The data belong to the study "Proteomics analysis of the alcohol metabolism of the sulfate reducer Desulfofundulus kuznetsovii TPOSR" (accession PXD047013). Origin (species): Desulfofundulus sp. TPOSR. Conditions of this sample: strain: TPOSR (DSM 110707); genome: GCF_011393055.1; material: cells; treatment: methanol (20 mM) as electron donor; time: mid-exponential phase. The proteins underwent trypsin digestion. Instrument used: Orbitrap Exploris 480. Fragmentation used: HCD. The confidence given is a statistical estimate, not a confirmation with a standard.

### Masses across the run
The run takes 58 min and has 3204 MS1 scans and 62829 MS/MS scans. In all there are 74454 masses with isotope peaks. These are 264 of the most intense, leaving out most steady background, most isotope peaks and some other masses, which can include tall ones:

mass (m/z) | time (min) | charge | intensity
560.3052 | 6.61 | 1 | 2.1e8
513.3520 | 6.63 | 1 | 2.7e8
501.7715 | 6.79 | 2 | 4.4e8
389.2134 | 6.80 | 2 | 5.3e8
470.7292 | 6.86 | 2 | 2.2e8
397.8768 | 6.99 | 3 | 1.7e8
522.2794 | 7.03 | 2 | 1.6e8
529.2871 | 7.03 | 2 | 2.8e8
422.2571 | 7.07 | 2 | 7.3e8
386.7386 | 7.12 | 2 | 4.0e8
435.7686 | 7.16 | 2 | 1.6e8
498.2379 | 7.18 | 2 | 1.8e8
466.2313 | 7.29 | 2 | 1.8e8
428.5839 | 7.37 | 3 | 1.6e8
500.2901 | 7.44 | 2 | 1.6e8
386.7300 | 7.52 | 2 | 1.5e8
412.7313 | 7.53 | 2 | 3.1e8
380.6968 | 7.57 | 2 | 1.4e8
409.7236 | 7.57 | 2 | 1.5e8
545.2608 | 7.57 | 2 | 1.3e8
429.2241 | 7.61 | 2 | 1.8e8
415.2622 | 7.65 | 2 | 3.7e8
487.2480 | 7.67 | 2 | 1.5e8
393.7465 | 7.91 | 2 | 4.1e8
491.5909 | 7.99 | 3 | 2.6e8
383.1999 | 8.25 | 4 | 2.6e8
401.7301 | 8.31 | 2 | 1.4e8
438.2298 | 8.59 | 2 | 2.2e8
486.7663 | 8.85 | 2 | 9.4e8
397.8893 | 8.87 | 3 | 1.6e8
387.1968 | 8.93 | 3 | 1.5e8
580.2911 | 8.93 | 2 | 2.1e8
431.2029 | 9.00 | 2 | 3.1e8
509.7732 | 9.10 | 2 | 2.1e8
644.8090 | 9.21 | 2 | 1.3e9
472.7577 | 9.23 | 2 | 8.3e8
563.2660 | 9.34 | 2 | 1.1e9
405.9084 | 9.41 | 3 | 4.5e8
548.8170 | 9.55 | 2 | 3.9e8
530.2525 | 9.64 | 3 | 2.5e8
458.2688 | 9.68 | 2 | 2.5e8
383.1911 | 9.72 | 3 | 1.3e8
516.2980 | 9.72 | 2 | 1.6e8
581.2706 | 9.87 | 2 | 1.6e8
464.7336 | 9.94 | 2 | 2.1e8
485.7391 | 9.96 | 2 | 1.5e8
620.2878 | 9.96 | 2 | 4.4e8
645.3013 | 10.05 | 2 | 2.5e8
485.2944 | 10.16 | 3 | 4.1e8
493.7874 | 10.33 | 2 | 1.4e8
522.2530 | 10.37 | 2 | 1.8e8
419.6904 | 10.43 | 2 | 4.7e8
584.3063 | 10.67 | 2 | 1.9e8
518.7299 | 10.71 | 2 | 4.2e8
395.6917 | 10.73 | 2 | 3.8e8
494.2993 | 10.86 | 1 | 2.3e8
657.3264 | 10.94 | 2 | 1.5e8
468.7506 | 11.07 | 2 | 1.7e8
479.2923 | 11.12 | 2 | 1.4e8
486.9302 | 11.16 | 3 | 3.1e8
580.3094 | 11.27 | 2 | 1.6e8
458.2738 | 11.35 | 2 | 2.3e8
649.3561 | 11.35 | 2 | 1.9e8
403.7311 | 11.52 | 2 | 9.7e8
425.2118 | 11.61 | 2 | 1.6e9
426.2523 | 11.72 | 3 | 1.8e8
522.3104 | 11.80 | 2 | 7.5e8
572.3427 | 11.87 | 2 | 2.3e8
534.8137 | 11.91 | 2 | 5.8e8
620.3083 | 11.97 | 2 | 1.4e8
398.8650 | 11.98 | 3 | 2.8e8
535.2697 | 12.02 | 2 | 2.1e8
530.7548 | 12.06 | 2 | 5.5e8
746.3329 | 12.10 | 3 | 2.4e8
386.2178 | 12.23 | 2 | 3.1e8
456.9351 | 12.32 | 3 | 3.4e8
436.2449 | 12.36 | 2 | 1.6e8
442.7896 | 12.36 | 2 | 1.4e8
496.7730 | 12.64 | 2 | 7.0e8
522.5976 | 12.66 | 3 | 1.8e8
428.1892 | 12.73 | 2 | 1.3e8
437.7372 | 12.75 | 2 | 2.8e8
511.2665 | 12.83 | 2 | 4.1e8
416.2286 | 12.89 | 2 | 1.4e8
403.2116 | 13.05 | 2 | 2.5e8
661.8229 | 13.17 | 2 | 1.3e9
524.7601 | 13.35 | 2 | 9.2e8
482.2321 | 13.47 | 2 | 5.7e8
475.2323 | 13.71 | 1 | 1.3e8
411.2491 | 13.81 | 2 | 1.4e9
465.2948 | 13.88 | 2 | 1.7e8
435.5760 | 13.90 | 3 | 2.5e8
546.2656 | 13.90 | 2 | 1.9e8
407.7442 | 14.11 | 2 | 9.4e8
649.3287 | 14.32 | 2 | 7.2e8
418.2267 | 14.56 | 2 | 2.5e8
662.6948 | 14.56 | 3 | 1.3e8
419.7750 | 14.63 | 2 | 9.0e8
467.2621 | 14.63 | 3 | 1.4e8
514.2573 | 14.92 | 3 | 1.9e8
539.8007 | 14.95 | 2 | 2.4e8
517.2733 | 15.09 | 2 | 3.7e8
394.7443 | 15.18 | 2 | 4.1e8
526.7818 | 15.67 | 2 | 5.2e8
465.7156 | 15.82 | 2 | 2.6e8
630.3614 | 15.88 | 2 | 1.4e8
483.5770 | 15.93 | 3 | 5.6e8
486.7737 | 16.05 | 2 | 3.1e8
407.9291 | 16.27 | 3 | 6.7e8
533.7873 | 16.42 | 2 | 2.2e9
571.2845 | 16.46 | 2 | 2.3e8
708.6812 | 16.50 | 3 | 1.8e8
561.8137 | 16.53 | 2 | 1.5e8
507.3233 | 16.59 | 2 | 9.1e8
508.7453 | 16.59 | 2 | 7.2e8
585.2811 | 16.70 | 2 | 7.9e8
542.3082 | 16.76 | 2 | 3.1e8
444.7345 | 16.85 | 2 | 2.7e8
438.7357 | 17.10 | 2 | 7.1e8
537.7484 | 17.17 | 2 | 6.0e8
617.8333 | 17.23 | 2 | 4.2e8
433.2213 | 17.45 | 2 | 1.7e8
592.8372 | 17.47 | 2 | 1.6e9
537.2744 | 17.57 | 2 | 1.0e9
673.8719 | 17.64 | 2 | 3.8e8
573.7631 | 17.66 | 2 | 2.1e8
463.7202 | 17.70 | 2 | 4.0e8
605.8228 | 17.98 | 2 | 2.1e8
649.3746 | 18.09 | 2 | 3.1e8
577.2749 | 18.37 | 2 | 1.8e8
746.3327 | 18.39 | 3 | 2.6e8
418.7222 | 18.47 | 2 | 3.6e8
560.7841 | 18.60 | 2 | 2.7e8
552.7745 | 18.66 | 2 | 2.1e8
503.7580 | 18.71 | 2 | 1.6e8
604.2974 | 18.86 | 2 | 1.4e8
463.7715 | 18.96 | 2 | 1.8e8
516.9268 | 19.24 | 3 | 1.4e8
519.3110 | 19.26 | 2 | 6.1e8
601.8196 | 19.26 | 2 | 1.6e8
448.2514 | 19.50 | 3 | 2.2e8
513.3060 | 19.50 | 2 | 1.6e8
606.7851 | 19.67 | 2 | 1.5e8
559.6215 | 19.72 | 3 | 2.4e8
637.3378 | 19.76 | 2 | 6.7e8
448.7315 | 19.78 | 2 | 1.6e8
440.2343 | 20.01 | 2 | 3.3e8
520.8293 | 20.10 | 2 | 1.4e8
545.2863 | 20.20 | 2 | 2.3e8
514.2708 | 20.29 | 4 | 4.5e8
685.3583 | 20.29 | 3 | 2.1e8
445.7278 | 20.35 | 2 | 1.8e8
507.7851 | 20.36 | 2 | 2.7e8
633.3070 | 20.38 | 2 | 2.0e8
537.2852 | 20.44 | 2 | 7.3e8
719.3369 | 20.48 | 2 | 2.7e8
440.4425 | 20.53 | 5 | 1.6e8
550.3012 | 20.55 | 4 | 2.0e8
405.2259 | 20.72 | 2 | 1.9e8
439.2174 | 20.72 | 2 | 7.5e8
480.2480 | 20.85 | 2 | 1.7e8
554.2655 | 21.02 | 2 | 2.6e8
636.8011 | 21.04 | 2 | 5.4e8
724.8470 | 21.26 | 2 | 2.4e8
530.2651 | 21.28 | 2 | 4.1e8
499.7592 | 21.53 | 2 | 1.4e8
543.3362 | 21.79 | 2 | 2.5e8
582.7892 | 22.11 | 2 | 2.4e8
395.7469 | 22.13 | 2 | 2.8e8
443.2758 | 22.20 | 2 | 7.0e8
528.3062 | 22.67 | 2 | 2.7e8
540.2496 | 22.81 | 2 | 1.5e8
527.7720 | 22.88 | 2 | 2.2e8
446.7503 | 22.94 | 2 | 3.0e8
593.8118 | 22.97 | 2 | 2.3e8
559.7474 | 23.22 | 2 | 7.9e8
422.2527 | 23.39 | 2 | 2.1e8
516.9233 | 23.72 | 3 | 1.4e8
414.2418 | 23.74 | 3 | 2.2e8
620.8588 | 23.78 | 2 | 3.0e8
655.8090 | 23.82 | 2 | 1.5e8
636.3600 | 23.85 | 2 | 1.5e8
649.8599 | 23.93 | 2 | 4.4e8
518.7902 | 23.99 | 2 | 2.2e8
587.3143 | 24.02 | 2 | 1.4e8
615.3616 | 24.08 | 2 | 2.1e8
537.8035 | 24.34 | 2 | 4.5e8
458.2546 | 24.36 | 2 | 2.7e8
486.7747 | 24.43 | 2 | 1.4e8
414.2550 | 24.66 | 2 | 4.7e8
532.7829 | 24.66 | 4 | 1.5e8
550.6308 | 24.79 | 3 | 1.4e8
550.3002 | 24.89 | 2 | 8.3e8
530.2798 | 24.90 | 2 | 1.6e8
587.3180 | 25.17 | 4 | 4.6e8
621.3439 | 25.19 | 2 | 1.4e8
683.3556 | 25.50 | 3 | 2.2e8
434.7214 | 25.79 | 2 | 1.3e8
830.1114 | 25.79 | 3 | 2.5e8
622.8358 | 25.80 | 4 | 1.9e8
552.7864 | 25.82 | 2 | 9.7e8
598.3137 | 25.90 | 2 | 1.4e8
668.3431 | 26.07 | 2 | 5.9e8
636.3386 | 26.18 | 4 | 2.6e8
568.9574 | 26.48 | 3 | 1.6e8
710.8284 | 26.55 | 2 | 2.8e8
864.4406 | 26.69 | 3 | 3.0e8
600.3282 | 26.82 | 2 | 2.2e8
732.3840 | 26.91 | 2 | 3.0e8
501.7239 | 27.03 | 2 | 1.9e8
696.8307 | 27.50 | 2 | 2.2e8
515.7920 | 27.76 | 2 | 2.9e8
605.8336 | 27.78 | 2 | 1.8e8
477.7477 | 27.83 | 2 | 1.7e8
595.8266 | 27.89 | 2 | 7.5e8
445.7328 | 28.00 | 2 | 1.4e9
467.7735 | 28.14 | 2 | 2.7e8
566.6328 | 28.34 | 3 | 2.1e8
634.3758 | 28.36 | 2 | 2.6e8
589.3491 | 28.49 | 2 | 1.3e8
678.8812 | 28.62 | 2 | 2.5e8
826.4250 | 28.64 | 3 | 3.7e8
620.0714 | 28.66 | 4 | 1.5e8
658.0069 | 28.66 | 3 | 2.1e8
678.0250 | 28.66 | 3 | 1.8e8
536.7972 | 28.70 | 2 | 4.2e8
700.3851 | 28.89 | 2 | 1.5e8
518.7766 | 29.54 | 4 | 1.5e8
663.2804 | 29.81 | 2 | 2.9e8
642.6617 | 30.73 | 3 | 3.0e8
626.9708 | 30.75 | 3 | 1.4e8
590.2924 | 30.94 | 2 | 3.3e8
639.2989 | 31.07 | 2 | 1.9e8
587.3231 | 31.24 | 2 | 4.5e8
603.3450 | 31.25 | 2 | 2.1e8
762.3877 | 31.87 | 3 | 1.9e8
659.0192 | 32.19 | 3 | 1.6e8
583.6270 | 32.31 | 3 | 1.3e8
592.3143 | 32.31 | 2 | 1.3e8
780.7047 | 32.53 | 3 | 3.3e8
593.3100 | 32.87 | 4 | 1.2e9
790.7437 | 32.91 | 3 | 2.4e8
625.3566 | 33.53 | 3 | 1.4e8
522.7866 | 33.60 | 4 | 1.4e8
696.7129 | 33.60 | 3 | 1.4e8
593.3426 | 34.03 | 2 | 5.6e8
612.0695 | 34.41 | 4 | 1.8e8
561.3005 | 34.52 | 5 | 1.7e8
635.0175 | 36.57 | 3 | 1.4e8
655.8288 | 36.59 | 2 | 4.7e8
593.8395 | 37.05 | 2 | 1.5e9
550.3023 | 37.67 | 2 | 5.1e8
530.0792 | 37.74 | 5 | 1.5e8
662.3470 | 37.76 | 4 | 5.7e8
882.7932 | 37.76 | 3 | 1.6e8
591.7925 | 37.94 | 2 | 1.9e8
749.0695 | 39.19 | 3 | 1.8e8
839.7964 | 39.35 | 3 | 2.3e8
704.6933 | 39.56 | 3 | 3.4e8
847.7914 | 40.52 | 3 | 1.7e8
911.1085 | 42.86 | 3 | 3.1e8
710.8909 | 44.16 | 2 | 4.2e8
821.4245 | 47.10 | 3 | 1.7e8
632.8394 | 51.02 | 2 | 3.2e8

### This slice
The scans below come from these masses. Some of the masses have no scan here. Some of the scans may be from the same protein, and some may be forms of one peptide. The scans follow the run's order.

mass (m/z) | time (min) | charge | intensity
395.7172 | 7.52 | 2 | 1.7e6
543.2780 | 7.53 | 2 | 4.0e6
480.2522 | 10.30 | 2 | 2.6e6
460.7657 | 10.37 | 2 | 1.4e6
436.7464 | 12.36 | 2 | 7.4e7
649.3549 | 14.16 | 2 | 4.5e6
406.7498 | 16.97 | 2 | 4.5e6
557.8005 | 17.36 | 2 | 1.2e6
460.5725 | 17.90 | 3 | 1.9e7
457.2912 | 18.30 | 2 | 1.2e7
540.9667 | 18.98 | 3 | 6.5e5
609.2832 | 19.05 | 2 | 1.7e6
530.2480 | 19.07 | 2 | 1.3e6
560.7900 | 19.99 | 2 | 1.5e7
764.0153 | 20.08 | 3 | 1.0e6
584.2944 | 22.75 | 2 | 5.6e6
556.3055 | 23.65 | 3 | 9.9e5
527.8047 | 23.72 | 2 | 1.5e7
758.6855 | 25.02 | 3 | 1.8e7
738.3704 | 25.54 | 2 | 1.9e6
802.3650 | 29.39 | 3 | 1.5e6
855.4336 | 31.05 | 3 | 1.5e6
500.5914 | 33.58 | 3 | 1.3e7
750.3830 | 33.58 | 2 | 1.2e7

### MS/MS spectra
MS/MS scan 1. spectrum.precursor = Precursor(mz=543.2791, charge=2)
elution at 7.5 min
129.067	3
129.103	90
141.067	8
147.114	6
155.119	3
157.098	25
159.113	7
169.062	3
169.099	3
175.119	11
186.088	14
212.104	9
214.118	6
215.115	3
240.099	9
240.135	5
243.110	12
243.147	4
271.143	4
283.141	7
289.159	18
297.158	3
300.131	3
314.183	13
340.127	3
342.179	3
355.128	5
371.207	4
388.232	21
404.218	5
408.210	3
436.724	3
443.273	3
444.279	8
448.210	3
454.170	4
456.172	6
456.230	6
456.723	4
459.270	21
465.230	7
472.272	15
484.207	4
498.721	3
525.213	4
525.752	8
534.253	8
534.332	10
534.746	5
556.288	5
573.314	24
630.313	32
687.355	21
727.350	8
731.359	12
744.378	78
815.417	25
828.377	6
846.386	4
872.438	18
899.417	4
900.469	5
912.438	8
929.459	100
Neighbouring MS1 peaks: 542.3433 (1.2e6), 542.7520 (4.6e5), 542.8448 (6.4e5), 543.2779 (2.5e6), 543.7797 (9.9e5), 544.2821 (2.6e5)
Assignment: GVGGAGNNAVNR, probability 99%
Annotated peaks: {"175.119": "y1", "289.159": "y2", "388.232": "y3", "459.270": "y4", "573.314": "y5", "687.355": "y6", "744.378": "y7", "815.417": "y8", "408.210": "y8^2+", "872.438": "y9", "436.724": "y9^2+", "929.459": "y10", "465.230": "y10^2+", "157.098": "b2", "214.118": "b3", "271.143": "b4", "342.179": "b5", "371.207": "y3-NH3", "556.288": "y5-NH3", "727.350": "y7-NH3", "912.438": "y10-NH3", "456.723": "y10-NH3^2+", "129.103": "a2", "243.147": "a4", "314.183": "a5", "129.067": "internal-GA", "186.088": "internal-NA", "243.110": "internal-AGN", "300.131": "internal-NNA"}

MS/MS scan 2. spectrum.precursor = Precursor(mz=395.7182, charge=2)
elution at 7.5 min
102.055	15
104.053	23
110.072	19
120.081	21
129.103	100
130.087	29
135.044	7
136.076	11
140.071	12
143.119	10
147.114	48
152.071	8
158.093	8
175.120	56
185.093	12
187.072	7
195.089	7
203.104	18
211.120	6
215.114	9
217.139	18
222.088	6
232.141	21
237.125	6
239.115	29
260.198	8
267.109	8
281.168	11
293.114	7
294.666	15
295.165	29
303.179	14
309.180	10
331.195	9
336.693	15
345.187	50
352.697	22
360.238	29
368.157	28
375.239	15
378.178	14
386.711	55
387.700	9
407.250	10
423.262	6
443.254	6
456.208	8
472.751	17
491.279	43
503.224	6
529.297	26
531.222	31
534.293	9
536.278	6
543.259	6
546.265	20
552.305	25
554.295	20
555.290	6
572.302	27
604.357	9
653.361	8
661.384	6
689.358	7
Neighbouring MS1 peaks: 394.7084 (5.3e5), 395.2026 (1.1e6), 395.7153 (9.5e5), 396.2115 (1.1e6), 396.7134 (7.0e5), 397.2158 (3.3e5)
Assignment: EGIMKGR, probability 99%
Annotated peaks: {"175.120": "y1", "232.141": "y2", "360.238": "y3", "491.279": "y4", "604.357": "y5", "661.384": "y6", "331.195": "y6^2+", "187.072": "b2", "158.093": "y1-NH3", "215.114": "y2-NH3", "102.055": "a1", "386.711": "prec-H2O^2+", "104.053": "imm(M)"}

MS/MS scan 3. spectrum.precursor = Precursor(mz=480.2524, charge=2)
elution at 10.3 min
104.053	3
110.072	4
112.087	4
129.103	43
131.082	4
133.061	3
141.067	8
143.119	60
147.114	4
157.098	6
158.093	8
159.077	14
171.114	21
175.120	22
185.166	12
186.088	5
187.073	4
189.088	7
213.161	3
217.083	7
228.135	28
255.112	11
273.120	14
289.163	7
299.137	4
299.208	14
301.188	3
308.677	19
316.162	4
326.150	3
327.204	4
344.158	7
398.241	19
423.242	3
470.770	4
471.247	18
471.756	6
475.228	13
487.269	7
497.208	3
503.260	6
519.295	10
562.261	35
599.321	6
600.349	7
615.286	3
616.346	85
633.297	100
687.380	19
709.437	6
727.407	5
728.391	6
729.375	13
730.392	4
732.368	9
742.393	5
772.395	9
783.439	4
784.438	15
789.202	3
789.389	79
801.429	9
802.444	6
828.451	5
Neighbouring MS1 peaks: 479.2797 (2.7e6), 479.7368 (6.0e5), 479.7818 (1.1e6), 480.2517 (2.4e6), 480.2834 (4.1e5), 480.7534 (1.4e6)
Assignment: GIGVASGENR, probability 99%
Annotated peaks: {"175.120": "y1", "289.163": "y2", "475.228": "y4", "562.261": "y5", "633.297": "y6", "732.368": "y7", "789.389": "y8", "171.114": "b2", "228.135": "b3", "327.204": "b4", "398.241": "b5", "158.093": "y1-NH3", "273.120": "y5-NH3^2+", "615.286": "y6-H2O", "143.119": "a2", "299.208": "a4", "471.247": "prec-H2O^2+", "129.103": "internal-GV-CO", "131.082": "internal-AS-CO", "141.067": "internal-AS-H2O", "157.098": "internal-GV", "159.077": "internal-AS", "187.073": "internal-GE", "112.087": "imm(R-NH3)"}

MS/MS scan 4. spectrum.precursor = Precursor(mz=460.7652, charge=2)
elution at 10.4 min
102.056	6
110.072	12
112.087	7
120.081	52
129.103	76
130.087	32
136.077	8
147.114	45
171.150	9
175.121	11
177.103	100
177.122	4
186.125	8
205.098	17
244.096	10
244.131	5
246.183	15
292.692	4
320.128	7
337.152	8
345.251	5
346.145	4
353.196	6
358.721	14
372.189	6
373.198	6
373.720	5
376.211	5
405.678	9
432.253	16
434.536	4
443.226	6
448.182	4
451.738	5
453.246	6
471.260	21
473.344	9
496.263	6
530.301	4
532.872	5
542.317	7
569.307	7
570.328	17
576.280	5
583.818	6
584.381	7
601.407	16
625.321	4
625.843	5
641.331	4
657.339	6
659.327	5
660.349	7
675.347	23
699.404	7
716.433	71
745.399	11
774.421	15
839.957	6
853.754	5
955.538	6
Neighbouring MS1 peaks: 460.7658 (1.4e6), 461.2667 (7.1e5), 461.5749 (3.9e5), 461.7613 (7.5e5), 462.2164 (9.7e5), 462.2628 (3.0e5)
Assignment: GFDQKVVK, probability 99%
Annotated peaks: {"147.114": "y1", "246.183": "y2", "345.251": "y3", "473.344": "y4", "601.407": "y5", "716.433": "y6", "358.721": "y6^2+", "432.253": "y7^2+", "205.098": "b2", "320.128": "b3", "448.182": "b4", "576.280": "b5", "675.347": "b6", "774.421": "b7", "129.103": "y1-H2O", "130.087": "y1-NH3", "584.381": "y5-NH3", "292.692": "y5-NH3^2+", "699.404": "y6-NH3", "657.339": "b6-H2O", "177.103": "a2", "244.096": "internal-DQ", "372.189": "internal-DQK", "471.260": "internal-DQKV", "120.081": "imm(F)"}

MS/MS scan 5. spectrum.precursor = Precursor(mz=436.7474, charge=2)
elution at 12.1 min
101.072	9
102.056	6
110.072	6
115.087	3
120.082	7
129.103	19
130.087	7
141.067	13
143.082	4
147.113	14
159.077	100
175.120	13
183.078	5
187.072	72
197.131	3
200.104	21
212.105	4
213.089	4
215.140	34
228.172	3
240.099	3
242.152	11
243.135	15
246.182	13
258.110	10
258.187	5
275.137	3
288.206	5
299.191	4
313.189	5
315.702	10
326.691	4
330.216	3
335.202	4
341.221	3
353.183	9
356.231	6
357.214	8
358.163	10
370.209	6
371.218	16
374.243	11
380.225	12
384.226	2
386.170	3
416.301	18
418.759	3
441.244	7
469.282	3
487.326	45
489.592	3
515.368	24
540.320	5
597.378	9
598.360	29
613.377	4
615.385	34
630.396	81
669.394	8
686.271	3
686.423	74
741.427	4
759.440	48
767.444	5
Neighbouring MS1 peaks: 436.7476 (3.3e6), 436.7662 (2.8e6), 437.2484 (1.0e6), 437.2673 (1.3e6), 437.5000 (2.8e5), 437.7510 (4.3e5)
Assignment: DAAQLQVK, probability 99%
Annotated peaks: {"147.113": "y1", "246.182": "y2", "374.243": "y3", "487.326": "y4", "615.385": "y5", "686.423": "y6", "187.072": "b2", "258.110": "b3", "386.170": "b4", "129.103": "y1-H2O", "130.087": "y1-NH3", "228.172": "y2-H2O", "356.231": "y3-H2O", "357.214": "y3-NH3", "598.360": "y5-NH3", "669.394": "y6-NH3", "335.202": "y6-NH3^2+", "240.099": "b3-H2O", "159.077": "a2", "115.087": "internal-AA-CO", "143.082": "internal-AA", "200.104": "internal-AQ", "242.152": "internal-QL", "313.189": "internal-AQL", "341.221": "internal-LQV", "370.209": "internal-QLQ", "384.226": "internal-AAQL", "441.244": "internal-AQLQ", "469.282": "internal-QLQV", "101.072": "imm(Q)"}

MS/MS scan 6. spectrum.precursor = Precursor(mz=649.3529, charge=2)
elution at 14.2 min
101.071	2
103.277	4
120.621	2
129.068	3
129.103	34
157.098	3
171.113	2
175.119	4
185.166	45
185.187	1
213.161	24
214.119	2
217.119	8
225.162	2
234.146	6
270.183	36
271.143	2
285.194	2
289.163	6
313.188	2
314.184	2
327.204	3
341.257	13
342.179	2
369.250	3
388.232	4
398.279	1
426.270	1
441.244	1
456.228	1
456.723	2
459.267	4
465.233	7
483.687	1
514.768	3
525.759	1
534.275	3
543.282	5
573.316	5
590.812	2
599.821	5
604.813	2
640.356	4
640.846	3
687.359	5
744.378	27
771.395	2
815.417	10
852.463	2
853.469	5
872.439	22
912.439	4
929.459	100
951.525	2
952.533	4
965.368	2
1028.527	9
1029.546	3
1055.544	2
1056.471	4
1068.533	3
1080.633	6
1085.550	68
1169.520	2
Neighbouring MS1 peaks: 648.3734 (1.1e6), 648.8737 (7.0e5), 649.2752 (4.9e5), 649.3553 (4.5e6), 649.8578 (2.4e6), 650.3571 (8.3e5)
Compared with scan 1, this peptide measures about 212.15 Da heavier. Recurring here: scan 1's y4, y5, y6, y7, y8, y9, y10 and y10^2+. Moved by the same mass: that scan's b2 to 369.250 (b4 here), b3 to 426.270 (b5 here).
Assignment: VIGVGGAGNNAVNR, probability 99%
Annotated peaks: {"175.119": "y1", "289.163": "y2", "388.232": "y3", "459.267": "y4", "573.316": "y5", "687.359": "y6", "744.378": "y7", "815.417": "y8", "872.439": "y9", "929.459": "y10", "465.233": "y10^2+", "1028.527": "y11", "514.768": "y11^2+", "1085.550": "y12", "543.282": "y12^2+", "599.821": "y13^2+", "213.161": "b2", "270.183": "b3", "369.250": "b4", "426.270": "b5", "912.439": "y10-NH3", "456.723": "y10-NH3^2+", "1068.533": "y12-NH3", "185.166": "a2", "341.257": "a4", "398.279": "a5", "640.356": "prec-H2O^2+", "640.846": "prec-NH3^2+", "101.071": "internal-GA-CO", "129.068": "internal-GA", "129.103": "internal-GV-CO", "157.098": "internal-GV", "171.113": "internal-IG", "214.119": "internal-VN", "271.143": "internal-GVGG", "327.204": "internal-IGVG"}

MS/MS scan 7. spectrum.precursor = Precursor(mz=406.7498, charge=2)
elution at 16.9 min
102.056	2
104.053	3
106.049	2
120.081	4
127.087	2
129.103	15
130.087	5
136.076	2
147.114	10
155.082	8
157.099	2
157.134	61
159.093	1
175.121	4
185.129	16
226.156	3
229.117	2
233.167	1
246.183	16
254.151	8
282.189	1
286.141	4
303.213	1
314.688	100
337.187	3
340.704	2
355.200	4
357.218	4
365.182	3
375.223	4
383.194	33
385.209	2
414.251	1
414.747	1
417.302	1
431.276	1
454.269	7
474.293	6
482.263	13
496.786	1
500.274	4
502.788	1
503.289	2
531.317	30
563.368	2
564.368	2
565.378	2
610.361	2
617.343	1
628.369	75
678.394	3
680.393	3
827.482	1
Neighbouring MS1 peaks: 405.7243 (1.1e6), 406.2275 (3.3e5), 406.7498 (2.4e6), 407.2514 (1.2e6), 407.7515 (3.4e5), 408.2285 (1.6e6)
Assignment: ALPGVEVK, probability 95%
Annotated peaks: {"147.114": "y1", "246.183": "y2", "375.223": "y3", "474.293": "y4", "531.317": "y5", "628.369": "y6", "314.688": "y6^2+", "185.129": "b2", "129.103": "y1-H2O", "130.087": "y1-NH3", "357.218": "y3-H2O", "610.361": "y6-H2O", "157.134": "a2", "127.087": "internal-PG-CO", "155.082": "internal-PG", "157.099": "internal-GV", "229.117": "internal-VE", "254.151": "internal-PGV", "286.141": "internal-GVE", "383.194": "internal-PGVE", "385.209": "internal-GVEV", "482.263": "internal-PGVEV", "102.056": "imm(E)"}

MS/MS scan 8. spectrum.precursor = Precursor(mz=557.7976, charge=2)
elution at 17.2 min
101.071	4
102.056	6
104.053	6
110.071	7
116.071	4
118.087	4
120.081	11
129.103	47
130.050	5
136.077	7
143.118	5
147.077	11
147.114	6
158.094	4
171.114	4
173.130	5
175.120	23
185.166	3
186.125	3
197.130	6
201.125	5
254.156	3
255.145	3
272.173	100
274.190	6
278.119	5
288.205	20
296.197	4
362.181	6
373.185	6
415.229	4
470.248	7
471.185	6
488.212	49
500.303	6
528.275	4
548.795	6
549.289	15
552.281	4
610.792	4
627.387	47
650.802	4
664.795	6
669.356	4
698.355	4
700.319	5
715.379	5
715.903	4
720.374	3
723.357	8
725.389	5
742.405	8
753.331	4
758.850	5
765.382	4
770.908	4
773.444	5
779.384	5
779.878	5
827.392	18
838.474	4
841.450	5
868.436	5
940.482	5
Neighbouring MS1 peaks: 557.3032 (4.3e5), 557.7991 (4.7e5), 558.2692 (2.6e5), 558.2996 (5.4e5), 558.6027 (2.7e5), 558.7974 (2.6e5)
Assignment: RTDDPLEIR, probability 98%
Annotated peaks: {"175.120": "y1", "288.205": "y2", "627.387": "y5", "742.405": "y6", "373.185": "b3", "488.212": "b4", "698.355": "b6", "827.392": "b7", "940.482": "b8", "158.094": "y1-NH3", "725.389": "y6-NH3", "471.185": "b4-NH3", "548.795": "prec-H2O^2+", "549.289": "prec-NH3^2+", "102.056": "imm(E)"}

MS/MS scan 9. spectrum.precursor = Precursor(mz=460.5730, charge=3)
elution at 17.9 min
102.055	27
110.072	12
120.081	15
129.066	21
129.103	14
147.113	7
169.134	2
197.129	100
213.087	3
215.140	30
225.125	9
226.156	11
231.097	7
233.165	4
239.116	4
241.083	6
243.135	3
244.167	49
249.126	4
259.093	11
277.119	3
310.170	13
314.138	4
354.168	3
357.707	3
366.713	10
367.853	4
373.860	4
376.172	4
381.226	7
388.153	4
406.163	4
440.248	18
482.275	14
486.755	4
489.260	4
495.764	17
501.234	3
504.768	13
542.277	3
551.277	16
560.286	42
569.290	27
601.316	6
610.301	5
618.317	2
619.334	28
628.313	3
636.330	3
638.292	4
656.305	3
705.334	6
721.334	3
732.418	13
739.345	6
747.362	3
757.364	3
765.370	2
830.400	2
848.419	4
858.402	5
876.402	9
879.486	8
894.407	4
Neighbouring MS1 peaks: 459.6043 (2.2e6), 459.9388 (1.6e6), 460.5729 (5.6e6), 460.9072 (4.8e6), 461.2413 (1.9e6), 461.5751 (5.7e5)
Assignment: EIEEFLHTHPK, probability 99%
Annotated peaks: {"147.113": "y1", "244.167": "y2", "381.226": "y3", "482.275": "y4", "619.334": "y5", "310.170": "y5^2+", "732.418": "y6", "366.713": "y6^2+", "879.486": "y7", "440.248": "y7^2+", "504.768": "y8^2+", "569.290": "y9^2+", "243.135": "b2", "129.103": "y1-H2O", "226.156": "y2-H2O", "357.707": "y6-H2O^2+", "495.764": "y8-H2O^2+", "560.286": "y9-H2O^2+", "225.125": "b2-H2O", "354.168": "b3-H2O", "102.055": "a1", "215.140": "a2", "231.097": "internal-EE-CO", "239.116": "internal-HT", "241.083": "internal-EE-H2O", "249.126": "internal-EF-CO", "259.093": "internal-EE", "277.119": "internal-EF", "376.172": "internal-HTH", "388.153": "internal-EEF-H2O", "406.163": "internal-EEF", "489.260": "internal-LHTH", "110.072": "imm(H)", "120.081": "imm(F)"}

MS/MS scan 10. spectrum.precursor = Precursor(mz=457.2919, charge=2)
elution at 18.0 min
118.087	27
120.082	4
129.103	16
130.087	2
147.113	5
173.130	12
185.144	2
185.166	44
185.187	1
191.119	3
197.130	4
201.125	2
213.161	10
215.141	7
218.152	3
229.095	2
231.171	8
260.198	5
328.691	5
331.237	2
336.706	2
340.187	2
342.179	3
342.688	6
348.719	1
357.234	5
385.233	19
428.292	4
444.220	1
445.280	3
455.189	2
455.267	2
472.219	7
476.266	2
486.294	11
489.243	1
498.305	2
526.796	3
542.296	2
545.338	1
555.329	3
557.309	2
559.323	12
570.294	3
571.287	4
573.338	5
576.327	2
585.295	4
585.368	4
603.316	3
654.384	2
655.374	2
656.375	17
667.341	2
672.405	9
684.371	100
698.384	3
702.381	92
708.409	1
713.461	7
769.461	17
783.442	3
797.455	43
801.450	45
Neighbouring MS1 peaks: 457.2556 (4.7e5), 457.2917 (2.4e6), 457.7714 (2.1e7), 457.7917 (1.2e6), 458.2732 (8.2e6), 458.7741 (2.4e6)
Assignment: SLKVPELK, probability 60%
Annotated peaks: {"147.113": "y1", "260.198": "y2", "486.294": "y4", "585.368": "y5", "713.461": "y6", "357.234": "y6^2+", "201.125": "b2", "428.292": "b4", "654.384": "b6", "129.103": "y1-H2O", "130.087": "y1-NH3", "348.719": "y6-NH3^2+", "173.130": "a2"}

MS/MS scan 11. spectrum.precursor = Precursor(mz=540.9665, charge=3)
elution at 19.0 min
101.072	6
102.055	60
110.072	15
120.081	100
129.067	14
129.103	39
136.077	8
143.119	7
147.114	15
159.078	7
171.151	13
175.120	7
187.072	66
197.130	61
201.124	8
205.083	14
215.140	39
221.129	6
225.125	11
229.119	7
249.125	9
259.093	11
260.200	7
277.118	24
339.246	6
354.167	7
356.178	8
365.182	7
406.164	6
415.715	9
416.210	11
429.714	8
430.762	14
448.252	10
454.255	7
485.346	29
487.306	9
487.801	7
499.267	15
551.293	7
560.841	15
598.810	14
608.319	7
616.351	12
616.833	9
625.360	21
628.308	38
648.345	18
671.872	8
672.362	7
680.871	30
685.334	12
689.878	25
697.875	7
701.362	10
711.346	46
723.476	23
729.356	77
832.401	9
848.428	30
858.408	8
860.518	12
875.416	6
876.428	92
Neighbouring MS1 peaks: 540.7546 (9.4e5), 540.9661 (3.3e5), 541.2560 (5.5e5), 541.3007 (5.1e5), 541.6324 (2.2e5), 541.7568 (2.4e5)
Against scan 9, this peptide measures about 241.18 Da heavier. The peaks in common include scan 9's y1. Moved by the same mass, divided by the ion's charge: scan 9's y2 to 485.346 (y4 here), y5 to 860.518 (y7 here), y5^2+ to 430.762 (y7^2+ here), y6^2+ to 487.306 (y8^2+ here), y7^2+ to 560.841 (y9^2+ here).
Assignment: EIEEFLHTHPKIK, probability 98%
Annotated peaks: {"147.114": "y1", "260.200": "y2", "485.346": "y4", "860.518": "y7", "430.762": "y7^2+", "487.306": "y8^2+", "560.841": "y9^2+", "625.360": "y10^2+", "689.878": "y11^2+", "129.103": "y1-H2O", "616.351": "y10-H2O^2+", "680.871": "y11-H2O^2+", "225.125": "b2-H2O", "354.167": "b3-H2O", "102.055": "a1", "215.140": "a2", "406.164": "internal-EEF", "110.072": "imm(H)", "120.081": "imm(F)"}

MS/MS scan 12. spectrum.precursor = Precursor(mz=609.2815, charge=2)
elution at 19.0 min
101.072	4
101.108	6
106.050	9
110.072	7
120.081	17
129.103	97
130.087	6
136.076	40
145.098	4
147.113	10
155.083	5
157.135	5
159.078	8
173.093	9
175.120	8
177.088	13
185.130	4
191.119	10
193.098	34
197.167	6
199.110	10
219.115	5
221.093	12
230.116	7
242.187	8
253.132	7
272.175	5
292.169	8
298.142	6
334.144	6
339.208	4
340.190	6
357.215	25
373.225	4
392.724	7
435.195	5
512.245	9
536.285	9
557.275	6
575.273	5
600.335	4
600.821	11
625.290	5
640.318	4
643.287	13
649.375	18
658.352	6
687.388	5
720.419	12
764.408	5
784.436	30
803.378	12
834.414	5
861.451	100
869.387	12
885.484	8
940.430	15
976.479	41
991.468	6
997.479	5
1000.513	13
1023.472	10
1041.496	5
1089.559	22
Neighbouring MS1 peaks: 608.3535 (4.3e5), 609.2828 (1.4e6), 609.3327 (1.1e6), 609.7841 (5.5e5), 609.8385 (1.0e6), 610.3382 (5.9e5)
Assignment: GYYKMPEATAS, probability 99%
Annotated peaks: {"106.050": "y1", "177.088": "y2", "575.273": "y6", "834.414": "y8", "997.479": "y9", "221.093": "b2", "512.245": "b4", "643.287": "b5", "869.387": "b7", "435.195": "b7^2+", "940.430": "b8", "159.078": "y2-H2O", "625.290": "b5-H2O", "1023.472": "b9-H2O", "193.098": "a2", "298.142": "internal-PEA", "101.108": "imm(K)", "136.076": "imm(Y)"}

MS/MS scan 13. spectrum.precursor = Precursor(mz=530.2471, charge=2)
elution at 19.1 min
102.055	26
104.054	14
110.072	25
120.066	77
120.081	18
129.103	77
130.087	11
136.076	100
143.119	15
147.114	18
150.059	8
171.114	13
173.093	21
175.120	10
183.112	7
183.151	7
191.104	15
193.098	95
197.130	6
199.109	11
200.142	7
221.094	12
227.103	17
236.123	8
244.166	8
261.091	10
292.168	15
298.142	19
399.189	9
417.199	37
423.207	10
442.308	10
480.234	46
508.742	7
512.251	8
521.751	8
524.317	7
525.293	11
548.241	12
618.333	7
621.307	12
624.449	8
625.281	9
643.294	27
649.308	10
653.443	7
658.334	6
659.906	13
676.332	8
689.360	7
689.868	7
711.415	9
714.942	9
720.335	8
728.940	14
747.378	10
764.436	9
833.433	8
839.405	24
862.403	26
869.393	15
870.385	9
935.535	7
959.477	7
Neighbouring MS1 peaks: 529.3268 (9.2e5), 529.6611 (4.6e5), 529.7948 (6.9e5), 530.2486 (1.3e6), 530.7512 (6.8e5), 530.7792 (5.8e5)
Compared with scan 12, this peptide measures about 158.07 Da lighter. The two peak together, so the shorter may have broken off the longer in the ion source. Recurring here: scan 12's b2, b4, b5 and b7. Shifted by that mass: that scan's y6 to 417.199 (y4 here), y8 to 676.332 (y6 here), y9 to 839.405 (y7 here).
Assignment: GYYKMPEAT, probability 99%
Annotated peaks: {"120.066": "y1", "191.104": "y2", "417.199": "y4", "548.241": "y5", "676.332": "y6", "839.405": "y7", "221.094": "b2", "512.251": "b4", "643.294": "b5", "869.393": "b7", "102.055": "y1-H2O", "173.093": "y2-H2O", "399.189": "y4-H2O", "658.334": "y6-H2O", "625.281": "b5-H2O", "193.098": "a2", "199.109": "internal-PE-CO", "227.103": "internal-PE", "292.168": "internal-YK", "298.142": "internal-PEA", "423.207": "internal-YKM", "104.054": "imm(M)", "136.076": "imm(Y)"}

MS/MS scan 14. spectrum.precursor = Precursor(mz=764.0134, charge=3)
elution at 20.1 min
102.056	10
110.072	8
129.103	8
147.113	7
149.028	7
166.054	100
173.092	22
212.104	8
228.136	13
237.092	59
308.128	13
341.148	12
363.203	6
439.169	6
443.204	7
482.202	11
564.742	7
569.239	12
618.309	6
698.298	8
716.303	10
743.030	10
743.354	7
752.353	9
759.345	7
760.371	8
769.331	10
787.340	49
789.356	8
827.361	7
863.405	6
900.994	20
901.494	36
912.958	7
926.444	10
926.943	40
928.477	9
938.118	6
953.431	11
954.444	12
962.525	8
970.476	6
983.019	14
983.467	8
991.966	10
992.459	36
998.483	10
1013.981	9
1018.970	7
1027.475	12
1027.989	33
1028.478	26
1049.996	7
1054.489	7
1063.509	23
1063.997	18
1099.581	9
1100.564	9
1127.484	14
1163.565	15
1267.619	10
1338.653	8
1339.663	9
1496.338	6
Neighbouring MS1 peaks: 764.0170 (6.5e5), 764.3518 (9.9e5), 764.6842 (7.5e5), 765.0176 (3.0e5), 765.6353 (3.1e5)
Assignment: GTGEHSFAPNEPITREQMAAM(ox), probability 99%
Annotated peaks: {"166.054": "y1", "237.092": "y2", "308.128": "y3", "439.169": "y4", "953.431": "y8", "1163.565": "y10", "752.353": "y13^2+", "482.202": "b5", "569.239": "b6", "716.303": "b7", "787.340": "b8", "1127.484": "b11", "926.444": "b17^2+", "991.966": "b18^2+", "1027.475": "b19^2+", "173.092": "y2-CH4SO", "743.354": "y13-H2O^2+", "698.298": "b7-H2O", "769.331": "b8-H2O", "1018.970": "b19-NH3^2+", "1054.489": "b20-NH3^2+", "759.345": "a8", "212.104": "internal-PN", "341.148": "internal-PNE", "443.204": "internal-HSFA", "102.056": "imm(E)", "110.072": "imm(H)"}

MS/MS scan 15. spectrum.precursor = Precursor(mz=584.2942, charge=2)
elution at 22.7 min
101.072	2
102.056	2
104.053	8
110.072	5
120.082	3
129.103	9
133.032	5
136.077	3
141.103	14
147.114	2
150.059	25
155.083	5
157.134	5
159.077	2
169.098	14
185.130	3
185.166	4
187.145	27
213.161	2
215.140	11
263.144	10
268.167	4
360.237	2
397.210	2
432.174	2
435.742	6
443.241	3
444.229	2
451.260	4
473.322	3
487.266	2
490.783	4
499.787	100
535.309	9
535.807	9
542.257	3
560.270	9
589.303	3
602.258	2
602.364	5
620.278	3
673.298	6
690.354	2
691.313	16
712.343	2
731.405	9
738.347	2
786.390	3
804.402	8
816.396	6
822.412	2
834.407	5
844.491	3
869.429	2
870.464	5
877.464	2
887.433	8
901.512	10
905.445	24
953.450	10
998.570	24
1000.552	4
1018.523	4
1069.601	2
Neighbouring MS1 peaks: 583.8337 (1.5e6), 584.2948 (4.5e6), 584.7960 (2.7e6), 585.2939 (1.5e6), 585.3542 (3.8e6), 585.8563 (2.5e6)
Assignment: TIMKDTGSALM, probability 99%
Annotated peaks: {"150.059": "y1", "263.144": "y2", "822.412": "y8", "953.450": "y9", "215.140": "b2", "589.303": "b5", "690.354": "b6", "834.407": "b8", "905.445": "b9", "1018.523": "b10", "804.402": "y8-H2O", "816.396": "b8-H2O", "887.433": "b9-H2O", "187.145": "a2", "104.053": "imm(M)"}

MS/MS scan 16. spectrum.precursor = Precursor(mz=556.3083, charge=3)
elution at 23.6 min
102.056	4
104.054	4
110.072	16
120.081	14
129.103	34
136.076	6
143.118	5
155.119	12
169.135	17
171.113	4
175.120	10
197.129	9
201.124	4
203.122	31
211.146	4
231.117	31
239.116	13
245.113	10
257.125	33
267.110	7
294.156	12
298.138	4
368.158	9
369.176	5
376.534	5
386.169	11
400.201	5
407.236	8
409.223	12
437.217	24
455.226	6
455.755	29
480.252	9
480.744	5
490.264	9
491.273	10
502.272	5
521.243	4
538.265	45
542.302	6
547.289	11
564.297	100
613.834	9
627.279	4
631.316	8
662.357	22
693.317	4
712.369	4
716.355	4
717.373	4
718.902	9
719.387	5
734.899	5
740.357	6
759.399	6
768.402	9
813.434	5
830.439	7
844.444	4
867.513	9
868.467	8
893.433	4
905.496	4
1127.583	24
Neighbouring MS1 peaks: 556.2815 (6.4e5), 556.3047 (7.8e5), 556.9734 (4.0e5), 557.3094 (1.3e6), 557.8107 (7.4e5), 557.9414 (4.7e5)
Assignment: VMLPVPAEAKEAAAGGR, probability 99%
Annotated peaks: {"175.120": "y1", "502.272": "y6", "631.316": "y7", "759.399": "y8", "830.439": "y9", "480.252": "y10^2+", "1127.583": "y12", "564.297": "y12^2+", "613.834": "y13^2+", "662.357": "y14^2+", "718.902": "y15^2+", "231.117": "b2", "813.434": "y9-NH3", "203.122": "a2", "257.125": "internal-AAGG", "298.138": "internal-PAE", "369.176": "internal-PAEA", "102.056": "imm(E)", "104.054": "imm(M)"}

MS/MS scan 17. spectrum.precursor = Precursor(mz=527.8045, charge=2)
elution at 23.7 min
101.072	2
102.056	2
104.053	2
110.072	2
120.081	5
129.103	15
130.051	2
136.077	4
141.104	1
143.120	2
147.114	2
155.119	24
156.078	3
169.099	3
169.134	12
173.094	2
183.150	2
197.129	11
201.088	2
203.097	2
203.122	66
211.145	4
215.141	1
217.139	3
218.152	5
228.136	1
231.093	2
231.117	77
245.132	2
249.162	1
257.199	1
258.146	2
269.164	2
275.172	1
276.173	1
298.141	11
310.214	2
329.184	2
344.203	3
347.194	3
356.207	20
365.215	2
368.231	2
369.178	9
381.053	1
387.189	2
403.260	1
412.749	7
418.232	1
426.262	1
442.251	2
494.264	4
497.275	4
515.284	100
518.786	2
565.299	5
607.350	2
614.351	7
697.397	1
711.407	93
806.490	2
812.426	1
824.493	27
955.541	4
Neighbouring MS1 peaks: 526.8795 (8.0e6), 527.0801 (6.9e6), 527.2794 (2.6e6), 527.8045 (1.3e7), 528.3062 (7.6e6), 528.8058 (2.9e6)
Compared with scan 16, the neutral mass is about 612.31 Da lighter. Recurring here: that scan's b2. Moved by the same mass, divided by the ion's charge: that scan's y12 to 515.284 (y5 here), y12^2+ to 258.146 (y5^2+ here), y14^2+ to 356.207 (y7^2+ here), y15^2+ to 412.749 (y8^2+ here).
Assignment: VMLPVPAEAK, probability 99%
Annotated peaks: {"147.114": "y1", "218.152": "y2", "347.194": "y3", "418.232": "y4", "515.284": "y5", "258.146": "y5^2+", "614.351": "y6", "711.407": "y7", "356.207": "y7^2+", "824.493": "y8", "412.749": "y8^2+", "955.541": "y9", "231.117": "b2", "344.203": "b3", "129.103": "y1-H2O", "329.184": "y3-H2O", "497.275": "y5-H2O", "203.122": "a2", "141.104": "internal-PA-CO", "169.099": "internal-PA", "169.134": "internal-PV-CO", "173.094": "internal-AE-CO", "183.150": "internal-LP-CO", "197.129": "internal-PV", "201.088": "internal-AE", "211.145": "internal-LP", "217.139": "internal-ML-CO", "245.132": "internal-ML", "298.141": "internal-PAE", "310.214": "internal-LPV", "369.178": "internal-PAEA", "494.264": "internal-PVPAE", "565.299": "internal-PVPAEA", "102.056": "imm(E)", "104.053": "imm(M)"}

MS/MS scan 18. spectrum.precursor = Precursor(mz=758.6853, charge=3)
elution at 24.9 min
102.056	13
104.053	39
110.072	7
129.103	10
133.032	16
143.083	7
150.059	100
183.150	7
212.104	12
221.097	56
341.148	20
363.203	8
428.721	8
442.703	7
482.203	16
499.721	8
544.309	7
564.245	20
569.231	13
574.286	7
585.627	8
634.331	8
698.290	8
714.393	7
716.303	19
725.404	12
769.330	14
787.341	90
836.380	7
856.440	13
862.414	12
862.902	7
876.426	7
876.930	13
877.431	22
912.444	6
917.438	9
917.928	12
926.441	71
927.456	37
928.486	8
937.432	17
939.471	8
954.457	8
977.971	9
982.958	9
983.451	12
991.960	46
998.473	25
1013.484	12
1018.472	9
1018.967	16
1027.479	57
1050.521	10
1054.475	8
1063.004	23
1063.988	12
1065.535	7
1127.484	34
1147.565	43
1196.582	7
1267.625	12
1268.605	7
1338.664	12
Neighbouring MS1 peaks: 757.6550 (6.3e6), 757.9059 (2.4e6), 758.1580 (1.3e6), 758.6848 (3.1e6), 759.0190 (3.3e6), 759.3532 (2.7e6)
Against scan 14, this peptide measures about 15.98 Da lighter. Recurring here: scan 14's b5, b6, b7, b8, b11, b17^2+, b18^2+ and b19^2+. Moved by the same mass: that scan's y8 to 937.432, y10 to 1147.565.
Assignment: GTGEHSFAPNEPITREQMAAM, probability 99%
Annotated peaks: {"150.059": "y1", "221.097": "y2", "836.380": "y7", "937.432": "y8", "1050.521": "y9", "1147.565": "y10", "574.286": "y10^2+", "482.203": "b5", "569.231": "b6", "716.303": "b7", "787.341": "b8", "442.703": "b9^2+", "499.721": "b10^2+", "1127.484": "b11", "564.245": "b11^2+", "862.414": "b16^2+", "926.441": "b17^2+", "991.960": "b18^2+", "1027.479": "b19^2+", "1063.004": "b20^2+", "698.290": "b7-H2O", "769.330": "b8-H2O", "917.438": "b17-H2O^2+", "917.928": "b17-NH3^2+", "982.958": "b18-H2O^2+", "983.451": "b18-NH3^2+", "1018.472": "b19-H2O^2+", "1018.967": "b19-NH3^2+", "1054.475": "b20-NH3^2+", "143.083": "internal-AA", "212.104": "internal-PN", "341.148": "internal-PNE", "102.056": "imm(E)", "104.053": "imm(M)", "110.072": "imm(H)"}

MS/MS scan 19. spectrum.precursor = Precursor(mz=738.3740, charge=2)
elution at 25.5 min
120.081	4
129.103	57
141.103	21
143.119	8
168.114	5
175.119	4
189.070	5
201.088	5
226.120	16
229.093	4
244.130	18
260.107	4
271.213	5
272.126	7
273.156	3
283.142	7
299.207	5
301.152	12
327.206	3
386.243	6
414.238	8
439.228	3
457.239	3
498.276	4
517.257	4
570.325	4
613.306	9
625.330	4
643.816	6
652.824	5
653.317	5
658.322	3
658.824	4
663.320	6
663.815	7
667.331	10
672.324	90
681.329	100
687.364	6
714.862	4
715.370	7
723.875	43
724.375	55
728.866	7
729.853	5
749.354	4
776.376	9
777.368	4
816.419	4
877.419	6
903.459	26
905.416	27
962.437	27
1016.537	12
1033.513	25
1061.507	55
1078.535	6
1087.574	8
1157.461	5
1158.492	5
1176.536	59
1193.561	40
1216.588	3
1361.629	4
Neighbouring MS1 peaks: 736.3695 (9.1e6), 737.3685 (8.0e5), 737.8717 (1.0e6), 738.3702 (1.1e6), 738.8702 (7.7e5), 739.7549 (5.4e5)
Assignment: GMAEAISEQELAAR, probability 40%
Annotated peaks: {"175.119": "y1", "816.419": "y7", "903.459": "y8", "1016.537": "y9", "1087.574": "y10", "189.070": "b2", "260.107": "b3", "729.853": "prec-NH3^2+"}

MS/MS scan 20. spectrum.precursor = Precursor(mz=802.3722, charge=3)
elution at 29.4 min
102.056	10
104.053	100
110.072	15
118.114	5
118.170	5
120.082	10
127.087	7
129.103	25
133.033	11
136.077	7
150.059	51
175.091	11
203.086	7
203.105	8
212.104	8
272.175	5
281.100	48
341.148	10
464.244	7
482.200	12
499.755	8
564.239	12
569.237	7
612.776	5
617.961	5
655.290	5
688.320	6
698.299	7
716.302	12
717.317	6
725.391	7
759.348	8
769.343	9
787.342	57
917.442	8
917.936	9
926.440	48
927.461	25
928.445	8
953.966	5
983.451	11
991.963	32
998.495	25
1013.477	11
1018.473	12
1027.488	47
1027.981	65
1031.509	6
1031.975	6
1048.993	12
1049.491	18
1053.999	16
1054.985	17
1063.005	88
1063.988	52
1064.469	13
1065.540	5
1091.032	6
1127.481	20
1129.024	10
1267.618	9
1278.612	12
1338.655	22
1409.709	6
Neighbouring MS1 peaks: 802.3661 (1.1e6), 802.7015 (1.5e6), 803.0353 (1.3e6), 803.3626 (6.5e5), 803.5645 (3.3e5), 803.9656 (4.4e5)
Compared with scan 18, the neutral mass is about 131.06 Da heavier. Shared peaks include that scan's b8, b11, b11^2+, b17^2+, b18^2+, b19^2+, b20^2+ and y1. Moved by the same mass: that scan's y10 to 1278.612 (y11 here).
Assignment: GTGEHSFAPNEPITREQMAAMM, probability 90%
Annotated peaks: {"150.059": "y1", "281.100": "y2", "1278.612": "y11", "482.200": "b5", "569.237": "b6", "716.302": "b7", "787.342": "b8", "1127.481": "b11", "564.239": "b11^2+", "612.776": "b12^2+", "926.440": "b17^2+", "991.963": "b18^2+", "1027.488": "b19^2+", "1063.005": "b20^2+", "698.299": "b7-H2O", "769.343": "b8-H2O", "917.442": "b17-H2O^2+", "917.936": "b17-NH3^2+", "983.451": "b18-NH3^2+", "1018.473": "b19-H2O^2+", "1053.999": "b20-H2O^2+", "759.348": "a8", "175.091": "internal-MA-CO", "203.086": "internal-MA", "212.104": "internal-PN", "341.148": "internal-PNE", "102.056": "imm(E)", "104.053": "imm(M)", "110.072": "imm(H)", "120.082": "imm(F)", "1027.981": "b19^2+ M+1"}

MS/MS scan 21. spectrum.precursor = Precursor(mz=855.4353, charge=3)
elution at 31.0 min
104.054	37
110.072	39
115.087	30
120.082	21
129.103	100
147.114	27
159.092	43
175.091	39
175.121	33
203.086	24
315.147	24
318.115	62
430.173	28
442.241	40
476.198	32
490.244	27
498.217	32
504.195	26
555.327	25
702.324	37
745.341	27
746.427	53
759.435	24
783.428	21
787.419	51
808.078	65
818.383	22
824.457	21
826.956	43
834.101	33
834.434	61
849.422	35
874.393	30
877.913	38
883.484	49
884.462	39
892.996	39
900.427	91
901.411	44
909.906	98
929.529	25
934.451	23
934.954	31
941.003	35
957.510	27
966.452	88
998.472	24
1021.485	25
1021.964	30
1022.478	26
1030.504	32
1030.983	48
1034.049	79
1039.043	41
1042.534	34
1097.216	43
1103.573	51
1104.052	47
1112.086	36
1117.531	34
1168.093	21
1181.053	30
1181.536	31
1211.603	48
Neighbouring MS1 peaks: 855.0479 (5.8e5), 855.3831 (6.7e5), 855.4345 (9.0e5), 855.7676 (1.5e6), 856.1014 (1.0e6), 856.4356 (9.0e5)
Assignment: not identified

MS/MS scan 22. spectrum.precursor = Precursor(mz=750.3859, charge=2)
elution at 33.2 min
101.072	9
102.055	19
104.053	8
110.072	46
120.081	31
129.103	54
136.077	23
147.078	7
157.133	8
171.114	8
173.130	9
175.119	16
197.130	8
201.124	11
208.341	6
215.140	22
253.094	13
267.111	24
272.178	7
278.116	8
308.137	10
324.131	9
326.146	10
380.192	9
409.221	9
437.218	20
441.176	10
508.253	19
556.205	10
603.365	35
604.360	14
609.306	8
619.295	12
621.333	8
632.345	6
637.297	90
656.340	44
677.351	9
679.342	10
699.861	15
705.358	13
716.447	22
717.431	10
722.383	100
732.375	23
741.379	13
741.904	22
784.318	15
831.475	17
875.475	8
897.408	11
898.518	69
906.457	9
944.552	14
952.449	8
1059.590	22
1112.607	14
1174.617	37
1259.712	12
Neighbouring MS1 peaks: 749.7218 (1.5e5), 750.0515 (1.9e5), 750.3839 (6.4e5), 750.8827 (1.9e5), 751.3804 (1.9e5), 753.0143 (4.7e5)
Assignment: TSHDDLDIPAFLR, probability 99%
Annotated peaks: {"175.119": "y1", "603.365": "y5", "716.447": "y6", "831.475": "y7", "944.552": "y8", "1059.590": "y9", "1174.617": "y10", "656.340": "y11^2+", "699.861": "y12^2+", "326.146": "b3", "441.176": "b4", "556.205": "b5", "784.318": "b7", "897.408": "b8", "308.137": "b3-H2O", "741.379": "prec-H2O^2+", "110.072": "imm(H)", "120.081": "imm(F)"}

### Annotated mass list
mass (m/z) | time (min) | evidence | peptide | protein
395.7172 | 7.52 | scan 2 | EGIMKGR | DUF4430 domain-containing protein (A0A6N7IPI9)
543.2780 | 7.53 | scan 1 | GVGGAGNNAVNR | ftsZ
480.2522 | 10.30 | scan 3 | GIGVASGENR | ftsZ
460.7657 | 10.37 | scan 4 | GFDQKVVK | a variant or close relative of ftsZ
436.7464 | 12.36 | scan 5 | DAAQLQVK | DUF4430 domain-containing protein (A0A6N7IPI9)
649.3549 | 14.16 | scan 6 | VIGVGGAGNNAVNR | ftsZ
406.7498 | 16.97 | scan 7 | ALPGVEVK | Fatty-acyl-CoA synthase (A0A1M6FGX7)
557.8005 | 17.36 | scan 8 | RTDDPLEIR | Fatty-acyl-CoA synthase (A0A1M6FGX7)
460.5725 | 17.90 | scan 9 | EIEEFLHTHPK | Fatty-acyl-CoA synthase (A0A1M6FGX7)
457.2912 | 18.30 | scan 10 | SLKVPELK (uncertain) | DUF4430 domain-containing protein (A0A6N7IPI9), if the peptide is right
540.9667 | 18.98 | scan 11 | EIEEFLHTHPKIK | Fatty-acyl-CoA synthase (A0A1M6FGX7)
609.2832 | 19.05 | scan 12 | GYYKMPEATAS | Fatty-acyl-CoA synthase (A0A1M6FGX7)
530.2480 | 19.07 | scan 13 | GYYKMPEAT | Fatty-acyl-CoA synthase (A0A1M6FGX7)
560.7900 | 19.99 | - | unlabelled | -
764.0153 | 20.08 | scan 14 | GTGEHSFAPNEPITREQMAAM(ox) | DUF4430 domain-containing protein (A0A6N7IPI9)
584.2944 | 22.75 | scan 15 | TIMKDTGSALM | ftsZ
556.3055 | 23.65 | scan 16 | VMLPVPAEAKEAAAGGR | DUF4430 domain-containing protein (A0A6N7IPI9)
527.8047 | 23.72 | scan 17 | VMLPVPAEAK | DUF4430 domain-containing protein (A0A6N7IPI9)
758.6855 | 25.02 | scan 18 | GTGEHSFAPNEPITREQMAAM | DUF4430 domain-containing protein (A0A6N7IPI9)
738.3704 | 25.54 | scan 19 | GMAEAISEQELAAR (only a guess) | Fatty-acyl-CoA synthase (A0A1M6FGX7), if the peptide is right
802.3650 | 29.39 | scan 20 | GTGEHSFAPNEPITREQMAAMM | DUF4430 domain-containing protein (A0A6N7IPI9)
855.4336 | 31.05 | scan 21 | unlabelled | -
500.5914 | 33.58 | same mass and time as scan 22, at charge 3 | TSHDDLDIPAFLR | ftsZ
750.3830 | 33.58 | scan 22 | TSHDDLDIPAFLR | ftsZ

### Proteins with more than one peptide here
- Scans 1, 3, 4, 6, 15 and 22: 6 peptides of Cell division protein FtsZ (ftsZ, A0A1M6CE60, Desulfofundulus thermosubterraneus) or of its close relatives.
- Scans 2, 5, 14, 16, 17, 18 and 20: 6 peptides of DUF4430 domain-containing protein (GFC01_06520, A0A6N7IPI9, Desulfofundulus thermobenzoicus). These scans cover residues 641-648, 699-715, 850-871 and 916-922 of its 956 residues. Scan 10 may belong here too.
- Scans 7, 8, 9, 11, 12 and 13: 6 peptides of Fatty-acyl-CoA synthase (SAMN02745219_01463, A0A1M6FGX7, Desulfofundulus thermosubterraneus). These scans cover residues 351-359, 366-373, 401-411 and 454-466 of its 554 residues. Scan 19 may belong here too.